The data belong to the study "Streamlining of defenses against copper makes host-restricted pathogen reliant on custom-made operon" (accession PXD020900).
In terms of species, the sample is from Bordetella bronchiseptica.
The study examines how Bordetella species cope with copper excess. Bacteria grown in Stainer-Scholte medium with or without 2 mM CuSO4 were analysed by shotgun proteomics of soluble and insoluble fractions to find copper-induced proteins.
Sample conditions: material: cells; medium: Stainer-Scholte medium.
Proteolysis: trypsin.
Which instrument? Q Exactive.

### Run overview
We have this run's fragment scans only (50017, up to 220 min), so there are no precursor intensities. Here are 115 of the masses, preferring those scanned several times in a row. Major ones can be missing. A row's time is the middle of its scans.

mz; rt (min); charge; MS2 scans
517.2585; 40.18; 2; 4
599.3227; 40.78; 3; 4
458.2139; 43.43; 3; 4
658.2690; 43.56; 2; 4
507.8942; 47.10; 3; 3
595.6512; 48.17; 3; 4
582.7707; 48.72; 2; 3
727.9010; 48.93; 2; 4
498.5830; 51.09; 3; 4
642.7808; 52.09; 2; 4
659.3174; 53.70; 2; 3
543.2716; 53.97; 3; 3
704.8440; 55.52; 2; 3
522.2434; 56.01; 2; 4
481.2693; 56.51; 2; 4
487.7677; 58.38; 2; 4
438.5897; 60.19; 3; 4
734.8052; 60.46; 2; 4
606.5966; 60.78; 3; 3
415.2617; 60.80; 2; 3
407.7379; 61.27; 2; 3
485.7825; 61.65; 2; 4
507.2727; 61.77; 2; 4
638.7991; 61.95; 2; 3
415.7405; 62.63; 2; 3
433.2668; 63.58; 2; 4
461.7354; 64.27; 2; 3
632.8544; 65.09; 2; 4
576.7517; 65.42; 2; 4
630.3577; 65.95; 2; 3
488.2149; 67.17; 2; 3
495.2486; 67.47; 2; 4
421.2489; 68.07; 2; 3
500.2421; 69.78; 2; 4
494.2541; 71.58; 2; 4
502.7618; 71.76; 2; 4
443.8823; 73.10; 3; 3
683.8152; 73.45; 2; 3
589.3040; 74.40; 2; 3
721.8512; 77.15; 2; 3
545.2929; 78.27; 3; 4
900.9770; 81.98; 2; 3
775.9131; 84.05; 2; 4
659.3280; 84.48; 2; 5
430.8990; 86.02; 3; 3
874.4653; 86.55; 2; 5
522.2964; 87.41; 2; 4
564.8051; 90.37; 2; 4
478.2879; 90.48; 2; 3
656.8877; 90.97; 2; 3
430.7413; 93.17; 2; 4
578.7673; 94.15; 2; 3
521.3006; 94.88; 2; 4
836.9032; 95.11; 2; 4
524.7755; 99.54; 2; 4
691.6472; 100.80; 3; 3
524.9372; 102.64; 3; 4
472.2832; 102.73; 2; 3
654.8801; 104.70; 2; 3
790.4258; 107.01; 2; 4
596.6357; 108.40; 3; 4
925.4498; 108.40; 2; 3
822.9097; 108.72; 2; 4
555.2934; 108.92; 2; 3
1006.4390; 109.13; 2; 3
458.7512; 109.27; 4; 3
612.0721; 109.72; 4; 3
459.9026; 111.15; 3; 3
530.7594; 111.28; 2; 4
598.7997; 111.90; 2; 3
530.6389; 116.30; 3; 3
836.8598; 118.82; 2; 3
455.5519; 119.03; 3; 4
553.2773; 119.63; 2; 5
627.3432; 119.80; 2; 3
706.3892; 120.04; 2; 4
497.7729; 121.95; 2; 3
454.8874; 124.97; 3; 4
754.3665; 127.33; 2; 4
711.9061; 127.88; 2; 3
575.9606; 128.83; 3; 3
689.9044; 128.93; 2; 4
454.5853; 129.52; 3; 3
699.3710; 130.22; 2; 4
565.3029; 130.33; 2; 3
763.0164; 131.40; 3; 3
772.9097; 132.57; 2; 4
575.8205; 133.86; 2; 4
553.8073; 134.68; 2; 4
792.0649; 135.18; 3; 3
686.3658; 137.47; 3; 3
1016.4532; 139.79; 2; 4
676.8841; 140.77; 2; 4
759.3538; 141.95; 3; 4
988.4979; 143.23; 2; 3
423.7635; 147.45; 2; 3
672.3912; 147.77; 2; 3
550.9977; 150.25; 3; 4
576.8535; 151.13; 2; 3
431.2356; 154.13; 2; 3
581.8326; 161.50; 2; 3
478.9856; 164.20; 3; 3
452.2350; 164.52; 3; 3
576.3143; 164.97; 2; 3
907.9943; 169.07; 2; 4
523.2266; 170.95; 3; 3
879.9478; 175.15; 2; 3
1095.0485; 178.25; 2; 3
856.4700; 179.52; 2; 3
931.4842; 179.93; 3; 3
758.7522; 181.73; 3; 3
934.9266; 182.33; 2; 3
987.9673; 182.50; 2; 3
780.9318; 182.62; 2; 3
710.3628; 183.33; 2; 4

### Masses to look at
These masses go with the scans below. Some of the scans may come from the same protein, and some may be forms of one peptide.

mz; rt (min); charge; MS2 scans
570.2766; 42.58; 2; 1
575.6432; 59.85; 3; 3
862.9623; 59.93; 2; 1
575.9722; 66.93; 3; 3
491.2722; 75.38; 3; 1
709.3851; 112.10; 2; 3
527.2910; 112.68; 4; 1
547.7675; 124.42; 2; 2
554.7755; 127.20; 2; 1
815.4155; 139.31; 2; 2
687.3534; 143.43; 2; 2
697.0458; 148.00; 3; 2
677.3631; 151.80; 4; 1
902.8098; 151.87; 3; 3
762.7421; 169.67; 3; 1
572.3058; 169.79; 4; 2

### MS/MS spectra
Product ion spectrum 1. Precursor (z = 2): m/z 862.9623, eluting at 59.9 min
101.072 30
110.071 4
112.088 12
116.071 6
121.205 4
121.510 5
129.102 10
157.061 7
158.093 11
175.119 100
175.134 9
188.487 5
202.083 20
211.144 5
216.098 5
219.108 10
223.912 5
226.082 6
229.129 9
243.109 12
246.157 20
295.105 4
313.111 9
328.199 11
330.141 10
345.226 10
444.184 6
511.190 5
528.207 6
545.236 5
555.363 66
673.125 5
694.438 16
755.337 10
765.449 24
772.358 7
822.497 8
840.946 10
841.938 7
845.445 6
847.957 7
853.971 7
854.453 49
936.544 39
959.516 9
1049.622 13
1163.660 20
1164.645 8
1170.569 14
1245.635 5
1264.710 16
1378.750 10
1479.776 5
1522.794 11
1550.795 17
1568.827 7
Candidate sequences: {"SNQNTNINQRPIVAR": 0.99}
Labelled peaks:
| m/z | ion |
|---|---|
| 101.072 | Imm-Q |
| 112.088 | Imm-R-NH3 |
| 158.093 | y1-NH3 |
| 175.119 | y1 |
| 202.083 | b2 |
| 211.144 | PI internal |
| 216.098 | NT internal |
| 229.129 | y2-NH3 |
| 243.109 | NQ internal |
| 246.157 | y2 |
| 313.111 | b3-NH3 |
| 328.199 | y3-NH3 |
| 330.141 | b3 |
| 345.226 | y3 |
| 444.184 | b4 |
| 528.207 | b5-NH3 |
| 545.236 | b5 |
| 555.363 | y5 |
| 694.438 | y6-NH3 |
| 755.337 | b7-NH3 |
| 772.358 | b7 |
| 822.497 | y7-NH3 |
| 853.971 | precursor-H2O 2+ |
| 854.453 | precursor-NH3 2+ |
| 936.544 | y8-NH3 |
| 1049.622 | y9-NH3 |
| 1163.660 | y10-NH3 |
| 1170.569 | b10 |
| 1264.710 | y11-NH3 |
| 1378.750 | y12-NH3 |
| 1479.776 | b13 |
| 1550.795 | b14 |

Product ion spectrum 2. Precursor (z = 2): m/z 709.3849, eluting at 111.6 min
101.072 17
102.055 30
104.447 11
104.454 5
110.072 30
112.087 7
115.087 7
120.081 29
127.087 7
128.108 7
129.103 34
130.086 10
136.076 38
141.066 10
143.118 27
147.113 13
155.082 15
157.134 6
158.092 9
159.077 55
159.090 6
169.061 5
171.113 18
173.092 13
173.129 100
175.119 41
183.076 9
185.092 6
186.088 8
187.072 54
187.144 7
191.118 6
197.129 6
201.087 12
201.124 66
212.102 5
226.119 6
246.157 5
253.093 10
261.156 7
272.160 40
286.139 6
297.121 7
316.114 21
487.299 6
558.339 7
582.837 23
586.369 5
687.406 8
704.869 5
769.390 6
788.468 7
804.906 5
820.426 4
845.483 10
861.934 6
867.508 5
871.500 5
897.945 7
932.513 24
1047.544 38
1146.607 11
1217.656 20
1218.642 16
Candidate sequences: {"TVAVDSGTTVQALR": 0.99}
Labelled peaks:
| m/z | ion |
|---|---|
| 101.072 | Imm-Q |
| 112.087 | Imm-R-NH3 |
| 158.092 | y1-NH3 |
| 173.129 | a2 |
| 175.119 | y1 |
| 201.124 | b2 |
| 272.160 | b3 |
| 286.139 | AVD internal |
| 487.299 | y4 |
| 586.369 | y5 |
| 687.406 | y6 |
| 788.468 | y7 |
| 845.483 | y8 |
| 932.513 | y9 |
| 1047.544 | y10 |
| 1146.607 | y11 |
| 1217.656 | y12 |

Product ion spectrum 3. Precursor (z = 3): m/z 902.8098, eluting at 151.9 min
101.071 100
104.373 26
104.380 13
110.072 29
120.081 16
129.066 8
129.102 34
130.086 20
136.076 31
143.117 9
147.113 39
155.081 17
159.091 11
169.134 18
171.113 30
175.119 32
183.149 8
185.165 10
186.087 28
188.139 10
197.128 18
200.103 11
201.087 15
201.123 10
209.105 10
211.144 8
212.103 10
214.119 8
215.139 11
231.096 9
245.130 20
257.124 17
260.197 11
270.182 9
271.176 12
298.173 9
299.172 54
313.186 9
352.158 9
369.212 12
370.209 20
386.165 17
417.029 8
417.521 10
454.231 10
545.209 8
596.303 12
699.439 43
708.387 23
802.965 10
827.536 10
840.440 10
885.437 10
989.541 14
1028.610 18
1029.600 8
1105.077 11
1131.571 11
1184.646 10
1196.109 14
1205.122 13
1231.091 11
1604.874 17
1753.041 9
Candidate sequences: {"LGQAETENLM[Oxidation]PHDLINSKPISAAIK": 0.90}
Labelled peaks:
| m/z | ion |
|---|---|
| 101.071 | Imm-Q |
| 110.072 | Imm-H |
| 129.102 | y1-H2O |
| 130.086 | y1-NH3 |
| 143.117 | a2 |
| 147.113 | y1 |
| 171.113 | b2 |
| 257.124 | GQA internal |
| 260.197 | y2 |
| 271.176 | a3 |
| 299.172 | b3 |
| 313.186 | SKP internal |
| 369.212 | PISA internal |
| 370.209 | b4 |
| 386.165 | GQAE internal |
| 699.439 | y7 |
| 827.536 | y8 |
| 989.541 | y18 2+ |
| 1028.610 | y10 |
| 1196.109 | y22-NH3 2+ |

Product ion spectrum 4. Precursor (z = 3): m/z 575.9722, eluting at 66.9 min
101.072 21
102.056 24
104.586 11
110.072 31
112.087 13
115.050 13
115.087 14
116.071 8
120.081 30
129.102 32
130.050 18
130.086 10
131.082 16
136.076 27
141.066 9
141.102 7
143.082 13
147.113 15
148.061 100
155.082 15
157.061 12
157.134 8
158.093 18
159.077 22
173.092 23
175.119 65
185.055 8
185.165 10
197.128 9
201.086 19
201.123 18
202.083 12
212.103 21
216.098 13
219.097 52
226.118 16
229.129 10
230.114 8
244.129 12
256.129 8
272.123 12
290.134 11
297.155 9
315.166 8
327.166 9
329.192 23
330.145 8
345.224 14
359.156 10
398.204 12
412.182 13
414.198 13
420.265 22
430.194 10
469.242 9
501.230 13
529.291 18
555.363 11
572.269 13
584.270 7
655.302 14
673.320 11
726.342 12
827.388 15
Candidate sequences: {"SNQNTNIN[Deamidated]QRPIVAR": 0.50, "SNQNTN[Deamidated]INQRPIVAR": 0.10, "SNQN[Deamidated]TNINQRPIVAR": 0.10, "another sequence or form": 0.30}
Labelled peaks for the first candidate:
| m/z | ion |
|---|---|
| 101.072 | Imm-Q |
| 112.087 | Imm-R-NH3 |
| 158.093 | y1-NH3 |
| 175.119 | y1 |
| 185.055 | b2-NH3 |
| 202.083 | b2 |
| 229.129 | y2-NH3 |
| 330.145 | b3 |
| 345.224 | y3 |
| 420.265 | y7 2+ |
| 555.363 | y5 |

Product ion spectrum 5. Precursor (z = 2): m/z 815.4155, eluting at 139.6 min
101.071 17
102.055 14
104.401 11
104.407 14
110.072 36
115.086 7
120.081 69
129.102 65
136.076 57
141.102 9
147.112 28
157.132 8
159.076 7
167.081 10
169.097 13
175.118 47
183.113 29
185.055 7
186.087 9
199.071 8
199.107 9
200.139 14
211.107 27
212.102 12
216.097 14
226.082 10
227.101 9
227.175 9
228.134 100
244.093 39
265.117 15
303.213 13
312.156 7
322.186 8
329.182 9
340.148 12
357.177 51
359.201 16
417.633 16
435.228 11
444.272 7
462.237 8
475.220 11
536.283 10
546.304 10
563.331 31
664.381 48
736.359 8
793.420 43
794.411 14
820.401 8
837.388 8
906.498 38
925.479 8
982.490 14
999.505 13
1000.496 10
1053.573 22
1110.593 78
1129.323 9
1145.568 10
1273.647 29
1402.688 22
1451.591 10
Candidate sequences: {"LNEYGFLETPYRK": 0.99}
Labelled peaks:
| m/z | ion |
|---|---|
| 102.055 | Imm-E |
| 120.081 | Imm-F |
| 129.102 | y1-H2O |
| 136.076 | Imm-Y |
| 147.112 | y1 |
| 199.107 | TP internal |
| 200.139 | a2 |
| 211.107 | b2-NH3 |
| 216.097 | NE-CO internal |
| 226.082 | NE-H2O internal |
| 228.134 | b2 |
| 244.093 | NE internal |
| 303.213 | y2 |
| 329.182 | a3 |
| 340.148 | b3-NH3 |
| 357.177 | b3 |
| 546.304 | y4-NH3 |
| 563.331 | y4 |
| 664.381 | y5 |
| 793.420 | y6 |
| 906.498 | y7 |
| 1053.573 | y8 |
| 1110.593 | y9 |
| 1273.647 | y10 |
| 1402.688 | y11 |

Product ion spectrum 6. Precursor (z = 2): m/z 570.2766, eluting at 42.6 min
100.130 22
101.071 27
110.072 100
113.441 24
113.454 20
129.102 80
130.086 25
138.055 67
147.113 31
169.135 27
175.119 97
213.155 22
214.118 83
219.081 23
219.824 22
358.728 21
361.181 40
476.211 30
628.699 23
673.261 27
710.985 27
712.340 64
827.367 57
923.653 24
Candidate sequences: {"GGVVDHVDADR": 0.99}
Labelled peaks:
| m/z | ion |
|---|---|
| 110.072 | Imm-H |
| 175.119 | y1 |
| 214.118 | b3 |
| 361.181 | y3 |
| 476.211 | y4 |
| 712.340 | y6 |
| 827.367 | y7 |

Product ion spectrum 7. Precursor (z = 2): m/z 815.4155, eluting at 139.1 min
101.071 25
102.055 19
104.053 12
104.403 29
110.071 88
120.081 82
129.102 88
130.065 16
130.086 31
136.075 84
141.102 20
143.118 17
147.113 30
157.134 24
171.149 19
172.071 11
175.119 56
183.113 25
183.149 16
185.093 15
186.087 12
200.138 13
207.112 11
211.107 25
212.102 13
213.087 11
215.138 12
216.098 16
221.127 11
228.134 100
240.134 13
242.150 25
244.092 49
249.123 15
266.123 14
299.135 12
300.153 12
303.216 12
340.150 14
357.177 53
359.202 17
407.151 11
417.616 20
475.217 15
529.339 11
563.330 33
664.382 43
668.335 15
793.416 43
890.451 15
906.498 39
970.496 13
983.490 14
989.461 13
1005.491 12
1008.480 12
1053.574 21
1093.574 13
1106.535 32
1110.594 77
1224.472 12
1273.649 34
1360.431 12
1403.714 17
Same precursor as scan 5. Shared peaks include that scan's y2, y4, y5, y6, y7, y8, y9 and y10.
Candidate sequences: {"LNEYGFLETPYRK": 0.99}
Labelled peaks:
| m/z | ion |
|---|---|
| 102.055 | Imm-E |
| 120.081 | Imm-F |
| 129.102 | y1-H2O |
| 130.086 | y1-NH3 |
| 136.075 | Imm-Y |
| 147.113 | y1 |
| 200.138 | a2 |
| 211.107 | b2-NH3 |
| 216.098 | NE-CO internal |
| 228.134 | b2 |
| 244.092 | NE internal |
| 303.216 | y2 |
| 340.150 | b3-NH3 |
| 357.177 | b3 |
| 563.330 | y4 |
| 664.382 | y5 |
| 793.416 | y6 |
| 906.498 | y7 |
| 1053.574 | y8 |
| 1093.574 | y9-NH3 |
| 1110.594 | y9 |
| 1273.649 | y10 |

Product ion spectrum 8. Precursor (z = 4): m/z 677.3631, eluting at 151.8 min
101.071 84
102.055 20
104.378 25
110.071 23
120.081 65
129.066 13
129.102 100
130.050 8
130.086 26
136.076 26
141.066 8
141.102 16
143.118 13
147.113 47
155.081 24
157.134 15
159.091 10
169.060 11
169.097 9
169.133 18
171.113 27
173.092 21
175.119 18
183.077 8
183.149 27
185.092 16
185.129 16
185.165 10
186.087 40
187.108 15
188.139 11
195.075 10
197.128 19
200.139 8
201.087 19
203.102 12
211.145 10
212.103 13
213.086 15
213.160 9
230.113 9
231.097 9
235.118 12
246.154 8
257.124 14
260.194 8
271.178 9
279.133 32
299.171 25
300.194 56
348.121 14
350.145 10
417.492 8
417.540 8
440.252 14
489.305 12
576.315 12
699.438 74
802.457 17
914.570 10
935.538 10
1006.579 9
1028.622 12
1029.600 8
Same neutral mass as scan 3, in a different charge state and at about the same time. The peaks in common include that scan's b2, b3, y1, y2, y7 and y10.
Candidate sequences: {"LGQAETENLM[Oxidation]PHDLINSKPISAAIK": 0.90}
Labelled peaks:
| m/z | ion |
|---|---|
| 101.071 | Imm-Q |
| 102.055 | Imm-E |
| 110.071 | Imm-H |
| 129.102 | y1-H2O |
| 130.086 | y1-NH3 |
| 143.118 | a2 |
| 147.113 | y1 |
| 171.113 | b2 |
| 212.103 | SAA-H2O internal |
| 230.113 | SAA internal |
| 257.124 | GQA internal |
| 260.194 | y2 |
| 271.178 | a3 |
| 299.171 | b3 |
| 350.145 | PHD internal |
| 440.252 | PISAA internal |
| 489.305 | y5 |
| 576.315 | PHDLI internal |
| 699.438 | y7 |
| 802.457 | y15 2+ |
| 914.570 | y9 |
| 1028.622 | y10 |

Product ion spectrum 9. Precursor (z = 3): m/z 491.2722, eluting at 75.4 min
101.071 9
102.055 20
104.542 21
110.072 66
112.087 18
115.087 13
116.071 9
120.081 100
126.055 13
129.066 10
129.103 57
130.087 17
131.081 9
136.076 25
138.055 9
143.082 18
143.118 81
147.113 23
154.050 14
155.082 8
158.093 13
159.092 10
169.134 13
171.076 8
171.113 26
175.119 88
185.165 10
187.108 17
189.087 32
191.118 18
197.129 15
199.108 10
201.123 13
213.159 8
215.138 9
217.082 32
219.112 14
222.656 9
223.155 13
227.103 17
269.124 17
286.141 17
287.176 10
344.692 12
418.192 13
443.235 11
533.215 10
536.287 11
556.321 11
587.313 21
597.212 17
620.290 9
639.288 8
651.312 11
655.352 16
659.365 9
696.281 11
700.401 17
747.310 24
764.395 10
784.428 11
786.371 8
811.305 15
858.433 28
Candidate sequences: {"RAQSIIDDELRR": 0.90}
Labelled peaks:
| m/z | ion |
|---|---|
| 101.071 | Imm-Q |
| 102.055 | Imm-E |
| 112.087 | Imm-R-NH3 |
| 158.093 | y1-NH3 |
| 175.119 | y1 |
| 222.656 | y3 2+ |
| 287.176 | y4 2+ |
| 344.692 | y5 2+ |
| 443.235 | b4 |
| 556.321 | b5 |
| 784.428 | b7 |
| 786.371 | y6-NH3 |

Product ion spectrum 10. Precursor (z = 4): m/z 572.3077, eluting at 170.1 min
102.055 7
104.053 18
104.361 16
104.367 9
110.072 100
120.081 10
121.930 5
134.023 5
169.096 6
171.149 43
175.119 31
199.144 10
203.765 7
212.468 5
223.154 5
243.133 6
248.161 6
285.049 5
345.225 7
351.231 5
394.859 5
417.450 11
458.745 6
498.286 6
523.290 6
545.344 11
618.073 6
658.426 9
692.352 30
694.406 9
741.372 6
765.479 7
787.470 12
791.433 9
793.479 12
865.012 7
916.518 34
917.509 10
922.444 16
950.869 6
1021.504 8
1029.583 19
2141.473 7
Candidate sequences: {"VVADDRYTSIHIEELTVVAR": 0.90}
Labelled peaks:
| m/z | ion |
|---|---|
| 102.055 | Imm-E |
| 110.072 | Imm-H |
| 171.149 | a2 |
| 175.119 | y1 |
| 199.144 | b2 |
| 243.133 | IE internal |
| 345.225 | y3 |
| 545.344 | y5 |
| 658.426 | y6 |
| 741.372 | b13-H2O 2+ |
| 787.470 | y7 |
| 916.518 | y8 |
| 1029.583 | y9 |

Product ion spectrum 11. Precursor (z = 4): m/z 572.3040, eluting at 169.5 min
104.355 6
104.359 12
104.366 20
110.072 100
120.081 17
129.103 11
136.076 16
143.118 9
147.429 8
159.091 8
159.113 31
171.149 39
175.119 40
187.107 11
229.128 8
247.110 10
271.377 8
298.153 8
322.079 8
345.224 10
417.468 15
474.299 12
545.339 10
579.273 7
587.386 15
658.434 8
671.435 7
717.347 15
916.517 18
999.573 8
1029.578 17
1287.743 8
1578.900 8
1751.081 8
The same precursor as scan 10. Shared peaks include scan 10's y1, y3, y5, y6, y8 and y9.
Candidate sequences: {"VVADDRYTSIHIEELTVVAR": 0.90}
Labelled peaks:
| m/z | ion |
|---|---|
| 110.072 | Imm-H |
| 136.076 | Imm-Y |
| 171.149 | a2 |
| 175.119 | y1 |
| 229.128 | y2-NH3 |
| 345.224 | y3 |
| 545.339 | y5 |
| 658.434 | y6 |
| 916.517 | y8 |
| 1029.578 | y9 |

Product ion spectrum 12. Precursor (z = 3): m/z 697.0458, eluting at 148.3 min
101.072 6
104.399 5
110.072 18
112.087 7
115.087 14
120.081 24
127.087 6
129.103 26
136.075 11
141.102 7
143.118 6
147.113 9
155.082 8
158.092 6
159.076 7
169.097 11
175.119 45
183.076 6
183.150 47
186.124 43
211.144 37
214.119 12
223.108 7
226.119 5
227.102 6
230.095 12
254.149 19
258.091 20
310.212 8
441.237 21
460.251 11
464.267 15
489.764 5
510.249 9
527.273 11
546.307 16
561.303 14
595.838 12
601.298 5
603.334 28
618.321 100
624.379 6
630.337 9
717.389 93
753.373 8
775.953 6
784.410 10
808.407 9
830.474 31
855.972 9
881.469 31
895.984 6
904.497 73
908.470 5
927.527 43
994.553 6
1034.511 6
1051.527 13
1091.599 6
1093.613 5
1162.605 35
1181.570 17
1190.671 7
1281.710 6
Candidate sequences: {"[Gln->pyro-Glu]-QAVPC[Carbamidomethyl]LRPEKPLVGTGVER": 0.99}
Labelled peaks:
| m/z | ion |
|---|---|
| 101.072 | Imm-Q |
| 112.087 | Imm-R-NH3 |
| 155.082 | a2 |
| 158.092 | y1-NH3 |
| 159.076 | GT internal |
| 175.119 | y1 |
| 183.076 | b2 |
| 183.150 | PL-CO internal |
| 211.144 | PL internal |
| 227.102 | PE internal |
| 230.095 | PC[Carbamidomethyl]-CO internal |
| 254.149 | a3 |
| 258.091 | PC[Carbamidomethyl] internal |
| 310.212 | PLV internal |
| 460.251 | y4 |
| 464.267 | y9 2+ |
| 527.273 | PC[Carbamidomethyl]LR internal |
| 561.303 | y5 |
| 601.298 | y6-NH3 |
| 603.334 | y16 3+ |
| 618.321 | y6 |
| 630.337 | b11 2+ |
| 717.389 | y7 |
| 753.373 | PC[Carbamidomethyl]LRPE internal |
| 775.953 | y14 2+ |
| 808.407 | b7 |
| 830.474 | y8 |
| 855.972 | y15 2+ |
| 895.984 | y16-NH3 2+ |
| 904.497 | y16 2+ |
| 927.527 | y9 |
| 1034.511 | b9 |
| 1162.605 | b10 |
| 1281.710 | y12 |

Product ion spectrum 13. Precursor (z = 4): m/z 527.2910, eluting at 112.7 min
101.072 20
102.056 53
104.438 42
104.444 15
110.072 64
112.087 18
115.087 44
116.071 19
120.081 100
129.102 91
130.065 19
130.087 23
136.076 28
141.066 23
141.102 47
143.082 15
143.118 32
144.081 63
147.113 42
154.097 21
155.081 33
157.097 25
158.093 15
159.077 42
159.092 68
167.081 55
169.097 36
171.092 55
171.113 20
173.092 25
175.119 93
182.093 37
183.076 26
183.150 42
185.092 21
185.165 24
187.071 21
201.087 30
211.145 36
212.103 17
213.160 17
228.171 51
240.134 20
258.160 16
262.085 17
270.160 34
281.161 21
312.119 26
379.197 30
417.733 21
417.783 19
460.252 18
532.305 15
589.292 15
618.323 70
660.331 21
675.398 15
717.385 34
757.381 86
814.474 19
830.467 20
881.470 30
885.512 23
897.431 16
Against scan 12, this peptide measures about 17.02 Da heavier. The peaks in common include scan 12's y1, y4, y6, y7 and y8.
Candidate sequences: {"QAVPC[Carbamidomethyl]LRPEKPLVGTGVER": 0.90}
Labelled peaks:
| m/z | ion |
|---|---|
| 101.072 | a1 |
| 102.056 | Imm-E |
| 112.087 | Imm-R-NH3 |
| 158.093 | y1-NH3 |
| 175.119 | y1 |
| 182.093 | b2-H2O |
| 183.076 | b2-NH3 |
| 281.161 | b3-H2O |
| 379.197 | b4-NH3 |
| 460.252 | y4 |
| 618.323 | y6 |
| 717.385 | y7 |
| 830.467 | y8 |

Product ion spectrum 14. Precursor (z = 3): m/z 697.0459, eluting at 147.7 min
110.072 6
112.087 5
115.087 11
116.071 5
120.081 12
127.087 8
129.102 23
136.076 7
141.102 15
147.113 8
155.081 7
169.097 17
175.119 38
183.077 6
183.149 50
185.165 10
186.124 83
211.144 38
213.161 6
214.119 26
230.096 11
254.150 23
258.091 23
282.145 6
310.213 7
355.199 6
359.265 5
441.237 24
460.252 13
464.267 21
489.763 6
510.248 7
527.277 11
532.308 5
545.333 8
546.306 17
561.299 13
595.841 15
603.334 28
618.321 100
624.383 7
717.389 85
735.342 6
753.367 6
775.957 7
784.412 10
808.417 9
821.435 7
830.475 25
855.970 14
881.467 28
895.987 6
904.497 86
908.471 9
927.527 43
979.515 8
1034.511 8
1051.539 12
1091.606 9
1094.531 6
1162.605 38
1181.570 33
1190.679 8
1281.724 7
The same precursor as scan 12. Recurring here: that scan's y8, y9, y9 2+, y12, y14 2+, y15 2+, y16 2+ and y16 3+.
Candidate sequences: {"[Gln->pyro-Glu]-QAVPC[Carbamidomethyl]LRPEKPLVGTGVER": 0.99}
Labelled peaks:
| m/z | ion |
|---|---|
| 112.087 | Imm-R-NH3 |
| 155.081 | a2 |
| 175.119 | y1 |
| 183.077 | b2 |
| 183.149 | PL-CO internal |
| 185.165 | LV-CO internal |
| 211.144 | PL internal |
| 213.161 | LV internal |
| 230.096 | PC[Carbamidomethyl]-CO internal |
| 254.150 | a3 |
| 258.091 | PC[Carbamidomethyl] internal |
| 282.145 | b3 |
| 310.213 | PLV internal |
| 355.199 | PEK internal |
| 460.252 | y4 |
| 464.267 | y9 2+ |
| 527.277 | PC[Carbamidomethyl]LR internal |
| 561.299 | y5 |
| 603.334 | y16 3+ |
| 618.321 | y6 |
| 717.389 | y7 |
| 753.367 | PC[Carbamidomethyl]LRPE internal |
| 775.957 | y14 2+ |
| 808.417 | b7 |
| 830.475 | y8 |
| 855.970 | y15 2+ |
| 895.987 | y16-NH3 2+ |
| 904.497 | y16 2+ |
| 927.527 | y9 |
| 1034.511 | b9 |
| 1162.605 | b10 |
| 1281.724 | y12 |
Likely interfering peptide: NVSDASFEADVLK (2+), giving y1 147.113, b2 214.119, y3 359.265, y5 545.333, y8 908.471, y9 979.515, y10 1094.531, y11 1181.570

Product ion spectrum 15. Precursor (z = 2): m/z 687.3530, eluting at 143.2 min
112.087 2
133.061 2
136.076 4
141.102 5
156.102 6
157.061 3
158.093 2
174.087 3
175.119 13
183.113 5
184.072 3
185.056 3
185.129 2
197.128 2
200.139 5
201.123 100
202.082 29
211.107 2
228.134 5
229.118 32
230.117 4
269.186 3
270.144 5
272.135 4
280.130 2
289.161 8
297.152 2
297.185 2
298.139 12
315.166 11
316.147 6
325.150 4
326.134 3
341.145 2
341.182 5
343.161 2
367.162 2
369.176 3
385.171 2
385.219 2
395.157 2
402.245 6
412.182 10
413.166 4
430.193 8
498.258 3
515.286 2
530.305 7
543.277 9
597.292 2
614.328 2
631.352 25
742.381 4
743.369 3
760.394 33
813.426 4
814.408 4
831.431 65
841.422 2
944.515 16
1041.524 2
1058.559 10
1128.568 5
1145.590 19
Candidate sequences: {"DISNLAETQLNR": 0.99}
Labelled peaks:
| m/z | ion |
|---|---|
| 112.087 | Imm-R-NH3 |
| 158.093 | y1-NH3 |
| 174.087 | SN-CO internal |
| 175.119 | y1 |
| 184.072 | SN-H2O internal |
| 185.129 | LA internal |
| 200.139 | NL-CO internal |
| 201.123 | a2 |
| 202.082 | SN internal |
| 211.107 | b2-H2O |
| 228.134 | NL internal |
| 229.118 | b2 |
| 272.135 | y2-NH3 |
| 289.161 | y2 |
| 298.139 | b3-H2O |
| 315.166 | ISN internal |
| 316.147 | b3 |
| 385.219 | y3-NH3 |
| 402.245 | y3 |
| 412.182 | b4-H2O |
| 413.166 | b4-NH3 |
| 430.193 | b4 |
| 530.305 | y4 |
| 543.277 | b5 |
| 597.292 | b6-NH3 |
| 614.328 | y5-NH3 |
| 631.352 | y5 |
| 742.381 | y6-H2O |
| 760.394 | y6 |
| 813.426 | y7-H2O |
| 814.408 | y7-NH3 |
| 831.431 | y7 |
| 944.515 | y8 |
| 1041.524 | y9-NH3 |
| 1058.559 | y9 |
| 1128.568 | y10-NH3 |
| 1145.590 | y10 |

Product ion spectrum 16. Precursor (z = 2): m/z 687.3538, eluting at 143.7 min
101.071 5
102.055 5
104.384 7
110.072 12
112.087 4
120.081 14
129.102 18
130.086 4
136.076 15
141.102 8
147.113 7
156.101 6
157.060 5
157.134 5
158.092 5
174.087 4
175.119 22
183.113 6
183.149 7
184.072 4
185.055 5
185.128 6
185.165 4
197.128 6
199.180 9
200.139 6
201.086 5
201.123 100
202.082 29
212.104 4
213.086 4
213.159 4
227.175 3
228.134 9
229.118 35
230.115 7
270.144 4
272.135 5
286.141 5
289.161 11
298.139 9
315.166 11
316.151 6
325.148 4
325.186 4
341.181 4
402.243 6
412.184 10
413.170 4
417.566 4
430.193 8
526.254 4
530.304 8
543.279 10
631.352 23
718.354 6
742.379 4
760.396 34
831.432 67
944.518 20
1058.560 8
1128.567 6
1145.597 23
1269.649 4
The same precursor as scan 15. The peaks in common include scan 15's y3, y4, y5, y6, y7, y8, y9 and y10.
Candidate sequences: {"DISNLAETQLNR": 0.99}
Labelled peaks:
| m/z | ion |
|---|---|
| 101.071 | Imm-Q |
| 102.055 | Imm-E |
| 112.087 | Imm-R-NH3 |
| 157.134 | LA-CO internal |
| 158.092 | y1-NH3 |
| 174.087 | SN-CO internal |
| 175.119 | y1 |
| 184.072 | SN-H2O internal |
| 185.128 | LA internal |
| 200.139 | NL-CO internal |
| 201.086 | AE internal |
| 201.123 | a2 |
| 202.082 | SN internal |
| 212.104 | TQ-H2O internal |
| 228.134 | NL internal |
| 229.118 | b2 |
| 230.115 | TQ internal |
| 272.135 | y2-NH3 |
| 289.161 | y2 |
| 298.139 | b3-H2O |
| 315.166 | ISN internal |
| 316.151 | b3 |
| 402.243 | y3 |
| 412.184 | b4-H2O |
| 413.170 | b4-NH3 |
| 430.193 | b4 |
| 526.254 | b5-NH3 |
| 530.304 | y4 |
| 543.279 | b5 |
| 631.352 | y5 |
| 742.379 | y6-H2O |
| 760.396 | y6 |
| 831.432 | y7 |
| 944.518 | y8 |
| 1058.560 | y9 |
| 1128.567 | y10-NH3 |
| 1145.597 | y10 |

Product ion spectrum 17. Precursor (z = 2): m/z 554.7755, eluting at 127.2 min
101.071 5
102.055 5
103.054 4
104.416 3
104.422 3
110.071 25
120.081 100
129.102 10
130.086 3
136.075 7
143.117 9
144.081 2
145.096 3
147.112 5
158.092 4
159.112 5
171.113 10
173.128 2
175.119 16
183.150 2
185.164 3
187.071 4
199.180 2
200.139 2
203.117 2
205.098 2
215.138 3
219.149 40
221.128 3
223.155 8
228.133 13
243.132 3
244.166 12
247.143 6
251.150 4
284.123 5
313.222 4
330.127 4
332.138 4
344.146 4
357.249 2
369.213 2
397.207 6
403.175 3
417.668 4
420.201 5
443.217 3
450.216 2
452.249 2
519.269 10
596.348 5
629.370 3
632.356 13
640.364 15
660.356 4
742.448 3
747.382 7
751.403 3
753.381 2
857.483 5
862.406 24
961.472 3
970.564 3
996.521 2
Candidate sequences: {"FVDDLVAC[Propionamide]R": 0.75, "another sequence or form": 0.25}
Labelled peaks:
| m/z | ion |
|---|---|
| 120.081 | Imm-F |
| 143.117 | VA-CO internal |
| 158.092 | y1-NH3 |
| 171.113 | VA internal |
| 175.119 | y1 |
| 219.149 | a2 |
| 247.143 | b2 |
| 330.127 | VDD internal |
| 332.138 | y2-NH3 |
| 344.146 | DDL internal |
| 403.175 | y3-NH3 |
| 420.201 | y3 |
| 519.269 | y4 |
| 632.356 | y5 |
| 747.382 | y6 |
| 862.406 | y7 |
| 961.472 | y8 |

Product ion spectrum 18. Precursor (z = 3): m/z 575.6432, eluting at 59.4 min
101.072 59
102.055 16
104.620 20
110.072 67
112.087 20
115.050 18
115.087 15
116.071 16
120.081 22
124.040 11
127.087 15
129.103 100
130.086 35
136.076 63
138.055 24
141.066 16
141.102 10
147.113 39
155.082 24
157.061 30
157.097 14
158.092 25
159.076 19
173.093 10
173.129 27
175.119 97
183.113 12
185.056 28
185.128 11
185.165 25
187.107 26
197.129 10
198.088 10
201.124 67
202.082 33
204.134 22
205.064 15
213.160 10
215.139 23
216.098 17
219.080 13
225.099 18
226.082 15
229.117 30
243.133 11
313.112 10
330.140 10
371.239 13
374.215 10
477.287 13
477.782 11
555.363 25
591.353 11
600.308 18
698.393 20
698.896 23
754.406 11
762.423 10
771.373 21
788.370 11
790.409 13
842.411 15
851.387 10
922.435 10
Same neutral mass as scan 1, in a different charge state. Recurring here: that scan's b2, b3, y1 and y5.
Candidate sequences: {"SNQNTNINQRPIVAR": 0.90}
Labelled peaks:
| m/z | ion |
|---|---|
| 101.072 | Imm-Q |
| 112.087 | Imm-R-NH3 |
| 158.092 | y1-NH3 |
| 175.119 | y1 |
| 185.056 | b2-NH3 |
| 202.082 | b2 |
| 313.112 | b3-NH3 |
| 330.140 | b3 |
| 477.287 | y8 2+ |
| 555.363 | y5 |
| 698.393 | y12 2+ |
| 698.896 | y12 2+ 13C |
| 762.423 | y13 2+ |

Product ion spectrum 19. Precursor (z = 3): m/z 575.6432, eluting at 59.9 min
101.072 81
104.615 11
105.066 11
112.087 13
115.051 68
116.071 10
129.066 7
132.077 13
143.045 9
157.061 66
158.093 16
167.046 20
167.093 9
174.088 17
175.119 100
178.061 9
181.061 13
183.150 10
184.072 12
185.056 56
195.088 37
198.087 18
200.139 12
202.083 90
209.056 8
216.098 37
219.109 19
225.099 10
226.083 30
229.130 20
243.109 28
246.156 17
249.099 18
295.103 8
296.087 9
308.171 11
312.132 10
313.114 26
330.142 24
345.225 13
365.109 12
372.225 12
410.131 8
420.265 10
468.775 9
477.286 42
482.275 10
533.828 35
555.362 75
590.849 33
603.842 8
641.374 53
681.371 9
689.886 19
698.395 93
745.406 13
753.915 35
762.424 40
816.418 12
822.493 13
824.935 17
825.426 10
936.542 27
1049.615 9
The same precursor as scan 18. Shared peaks include that scan's b2, b3, y1, y5, y8 2+, y12 2+ and y13 2+.
Candidate sequences: {"SNQNTNINQRPIVAR": 0.99}
Labelled peaks:
| m/z | ion |
|---|---|
| 101.072 | Imm-Q |
| 112.087 | Imm-R-NH3 |
| 158.093 | y1-NH3 |
| 174.088 | a2 |
| 175.119 | y1 |
| 184.072 | b2-H2O |
| 185.056 | b2-NH3 |
| 198.087 | NT-H2O internal |
| 202.083 | b2 |
| 216.098 | NT internal |
| 229.130 | y2-NH3 |
| 243.109 | NQ internal |
| 246.156 | y2 |
| 312.132 | b3-H2O |
| 313.114 | b3-NH3 |
| 330.142 | b3 |
| 345.225 | y3 |
| 420.265 | y7 2+ |
| 468.775 | y8-NH3 2+ |
| 477.286 | y8 2+ |
| 533.828 | y9 2+ |
| 555.362 | y5 |
| 590.849 | y10 2+ |
| 641.374 | y11 2+ |
| 689.886 | y12-NH3 2+ |
| 698.395 | y12 2+ |
| 753.915 | y13-NH3 2+ |
| 762.424 | y13 2+ |
| 822.493 | y7-NH3 |
| 936.542 | y8-NH3 |
| 1049.615 | y9-NH3 |

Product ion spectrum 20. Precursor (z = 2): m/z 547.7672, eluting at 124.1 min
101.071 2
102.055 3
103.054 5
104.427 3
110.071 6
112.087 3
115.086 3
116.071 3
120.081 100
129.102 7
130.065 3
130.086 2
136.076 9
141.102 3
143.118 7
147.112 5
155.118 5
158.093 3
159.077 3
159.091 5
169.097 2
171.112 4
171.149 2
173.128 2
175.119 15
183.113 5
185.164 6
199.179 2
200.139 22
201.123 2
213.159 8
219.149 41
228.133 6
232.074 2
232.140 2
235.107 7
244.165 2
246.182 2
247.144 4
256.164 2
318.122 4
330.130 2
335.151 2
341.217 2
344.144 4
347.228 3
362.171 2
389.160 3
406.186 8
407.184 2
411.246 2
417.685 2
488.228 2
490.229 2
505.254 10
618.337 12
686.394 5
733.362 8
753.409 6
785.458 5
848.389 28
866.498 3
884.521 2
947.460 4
Candidate sequences: {"FVDDLVAC[Carbamidomethyl]R": 0.99}
Labelled peaks:
| m/z | ion |
|---|---|
| 112.087 | Imm-R-NH3 |
| 120.081 | Imm-F |
| 143.118 | VA-CO internal |
| 158.093 | y1-NH3 |
| 171.112 | VA internal |
| 175.119 | y1 |
| 185.164 | LV-CO internal |
| 213.159 | LV internal |
| 219.149 | a2 |
| 232.074 | AC[Carbamidomethyl] internal |
| 247.144 | b2 |
| 318.122 | y2-NH3 |
| 330.130 | VDD internal |
| 335.151 | y2 |
| 344.144 | DDL internal |
| 362.171 | b3 |
| 389.160 | y3-NH3 |
| 406.186 | y3 |
| 488.228 | y4-NH3 |
| 505.254 | y4 |
| 618.337 | y5 |
| 733.362 | y6 |
| 848.389 | y7 |
| 947.460 | y8 |
Likely interfering peptide: NLIAAYTTVK (2+), giving y1 147.112, b2 228.133, y2 246.182, b3 341.217, y3 347.228, y7 753.409, y8 866.498

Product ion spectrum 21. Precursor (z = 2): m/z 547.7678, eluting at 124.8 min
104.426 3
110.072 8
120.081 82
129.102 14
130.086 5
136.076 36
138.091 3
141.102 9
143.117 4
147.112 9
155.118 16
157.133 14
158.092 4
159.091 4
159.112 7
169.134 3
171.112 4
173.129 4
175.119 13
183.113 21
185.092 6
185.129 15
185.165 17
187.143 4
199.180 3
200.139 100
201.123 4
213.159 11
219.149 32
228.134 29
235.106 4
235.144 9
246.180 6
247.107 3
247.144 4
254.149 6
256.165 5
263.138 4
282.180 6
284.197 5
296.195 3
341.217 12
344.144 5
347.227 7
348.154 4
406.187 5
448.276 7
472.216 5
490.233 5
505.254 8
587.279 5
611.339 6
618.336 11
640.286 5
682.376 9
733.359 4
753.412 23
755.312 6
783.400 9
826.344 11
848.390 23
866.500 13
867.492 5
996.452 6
Same precursor as scan 20. Shared peaks include that scan's b2, y1, y3, y4, y5, y6 and y7.
Candidate sequences: {"FVDDLVAC[Carbamidomethyl]R": 0.99}
Labelled peaks:
| m/z | ion |
|---|---|
| 120.081 | Imm-F |
| 158.092 | y1-NH3 |
| 175.119 | y1 |
| 219.149 | a2 |
| 247.144 | b2 |
| 284.197 | LVA internal |
| 344.144 | DDL internal |
| 406.187 | y3 |
| 505.254 | y4 |
| 618.336 | y5 |
| 733.359 | y6 |
| 848.390 | y7 |
Likely interfering peptide: NLIAAYTTVK (2+), giving y1 147.112, b2 228.134, y2 246.180, b3 341.217, y3 347.227, y4 448.276, y5 611.339, y6 682.376, y7 753.412, y8 866.500

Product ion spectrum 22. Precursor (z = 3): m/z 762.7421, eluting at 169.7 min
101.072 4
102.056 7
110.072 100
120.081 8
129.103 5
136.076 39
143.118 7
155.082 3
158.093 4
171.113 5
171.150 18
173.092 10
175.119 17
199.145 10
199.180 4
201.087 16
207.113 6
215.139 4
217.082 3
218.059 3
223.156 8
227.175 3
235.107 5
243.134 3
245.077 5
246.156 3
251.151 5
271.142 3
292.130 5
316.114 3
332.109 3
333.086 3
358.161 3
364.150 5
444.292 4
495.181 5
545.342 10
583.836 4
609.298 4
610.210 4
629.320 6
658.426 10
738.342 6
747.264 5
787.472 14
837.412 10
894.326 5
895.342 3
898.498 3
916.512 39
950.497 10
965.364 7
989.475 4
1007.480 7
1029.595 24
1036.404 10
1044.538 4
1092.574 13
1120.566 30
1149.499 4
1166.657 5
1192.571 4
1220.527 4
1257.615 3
The same neutral mass as scan 10, in a different charge state and at about the same time. Recurring here: scan 10's b2, y1, y5, y6, y7, y8 and y9.
Candidate sequences: {"VVADDRYTSIHIEELTVVAR": 0.99}
Labelled peaks:
| m/z | ion |
|---|---|
| 102.056 | Imm-E |
| 110.072 | Imm-H |
| 136.076 | Imm-Y |
| 143.118 | VA-CO internal |
| 158.093 | y1-NH3 |
| 171.113 | VA internal |
| 171.150 | a2 |
| 175.119 | y1 |
| 199.145 | b2 |
| 215.139 | LT internal |
| 223.156 | IH-CO internal |
| 243.134 | IE internal |
| 246.156 | y2 |
| 251.151 | IH internal |
| 444.292 | y4 |
| 545.342 | y5 |
| 583.836 | y10 2+ |
| 629.320 | b11 2+ |
| 658.426 | y6 |
| 787.472 | y7 |
| 898.498 | y8-H2O |
| 916.512 | y8 |
| 989.475 | b9-H2O |
| 1007.480 | b9 |
| 1029.595 | y9 |
| 1044.538 | y18 2+ |
| 1092.574 | a10 |
| 1120.566 | b10 |
| 1166.657 | y10 |
| 1257.615 | b11 |
Likely interfering peptide: AEYAGITDDEALAAFHDC[Carbamidomethyl]C[Carbamidomethyl]R (3+), giving b2 201.087, b3 364.150, y3 495.181, y4 610.210, y5 747.264, y8 1036.404, y9 1149.499, y10 1220.527

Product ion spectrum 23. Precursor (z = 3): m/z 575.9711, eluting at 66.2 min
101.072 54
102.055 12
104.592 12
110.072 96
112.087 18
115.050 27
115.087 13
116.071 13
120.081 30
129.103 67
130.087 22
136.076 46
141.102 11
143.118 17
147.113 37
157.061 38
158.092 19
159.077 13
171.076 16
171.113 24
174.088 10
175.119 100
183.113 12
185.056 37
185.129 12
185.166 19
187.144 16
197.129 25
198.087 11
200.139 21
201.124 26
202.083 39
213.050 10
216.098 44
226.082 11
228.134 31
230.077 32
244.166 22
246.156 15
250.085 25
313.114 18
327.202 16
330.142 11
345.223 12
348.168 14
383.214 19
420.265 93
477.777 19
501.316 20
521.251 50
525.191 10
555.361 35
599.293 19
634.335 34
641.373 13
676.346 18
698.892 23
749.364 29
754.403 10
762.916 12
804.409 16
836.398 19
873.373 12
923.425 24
Against scan 1, the neutral mass is about 0.98 Da heavier. Recurring here: that scan's b2, b3, y1, y2, y3 and y5.
Candidate sequences: {"SNQNTNIN[Deamidated]QRPIVAR": 0.75, "SNQN[Deamidated]TNINQRPIVAR": 0.25}
Labelled peaks for the first candidate:
| m/z | ion |
|---|---|
| 101.072 | Imm-Q |
| 112.087 | Imm-R-NH3 |
| 158.092 | y1-NH3 |
| 174.088 | a2 |
| 175.119 | y1 |
| 185.056 | b2-NH3 |
| 202.083 | b2 |
| 246.156 | y2 |
| 313.114 | b3-NH3 |
| 330.142 | b3 |
| 345.223 | y3 |
| 420.265 | y7 2+ |
| 477.777 | y8 2+ |
| 555.361 | y5 |
| 698.892 | y12 2+ |
| 754.403 | y13-NH3 2+ |
| 762.916 | y13 2+ |

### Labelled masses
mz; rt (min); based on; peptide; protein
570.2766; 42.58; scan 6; GGVVDHVDADR; rpoB
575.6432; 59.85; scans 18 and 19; SNQNTNINQRPIVAR; rpoB
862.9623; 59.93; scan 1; SNQNTNINQRPIVAR; rpoB
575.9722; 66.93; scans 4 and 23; SNQNTNIN[Deamidated]QRPIVAR (site uncertain); rpoB
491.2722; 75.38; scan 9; RAQSIIDDELRR; rpoB
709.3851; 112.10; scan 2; TVAVDSGTTVQALR; rpoB
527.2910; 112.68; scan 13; QAVPC[Carbamidomethyl]LRPEKPLVGTGVER; rpoB
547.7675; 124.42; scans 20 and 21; FVDDLVAC[Carbamidomethyl]R; rpoB
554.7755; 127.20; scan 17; FVDDLVAC[Propionamide]R (uncertain); rpoB, if the peptide is right
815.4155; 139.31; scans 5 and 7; LNEYGFLETPYRK; rpoB
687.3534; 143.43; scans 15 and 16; DISNLAETQLNR; rpoB
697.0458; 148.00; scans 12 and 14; [Gln->pyro-Glu]-QAVPC[Carbamidomethyl]LRPEKPLVGTGVER; rpoB
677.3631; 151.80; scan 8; LGQAETENLM[Oxidation]PHDLINSKPISAAIK; rpoB
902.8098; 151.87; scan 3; LGQAETENLM[Oxidation]PHDLINSKPISAAIK; rpoB
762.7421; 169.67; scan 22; VVADDRYTSIHIEELTVVAR; rpoB
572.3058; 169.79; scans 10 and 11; VVADDRYTSIHIEELTVVAR; rpoB

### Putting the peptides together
- Scans 1, 2, 3, 5, 6, 7, 8, 9, 10, 11, 12, 13, 14, 15, 16, 18, 19, 20, 21, 22 and 23: 10 peptides of DNA-directed RNA polymerase subunit beta (rpoB, Q7WRD9). These scans cover residues 485-509, 587-599, 635-643, 694-737, 765-779, 828-847, 859-870 and 950-961 of its 1370 residues. Scans 4 and 17 may belong here too.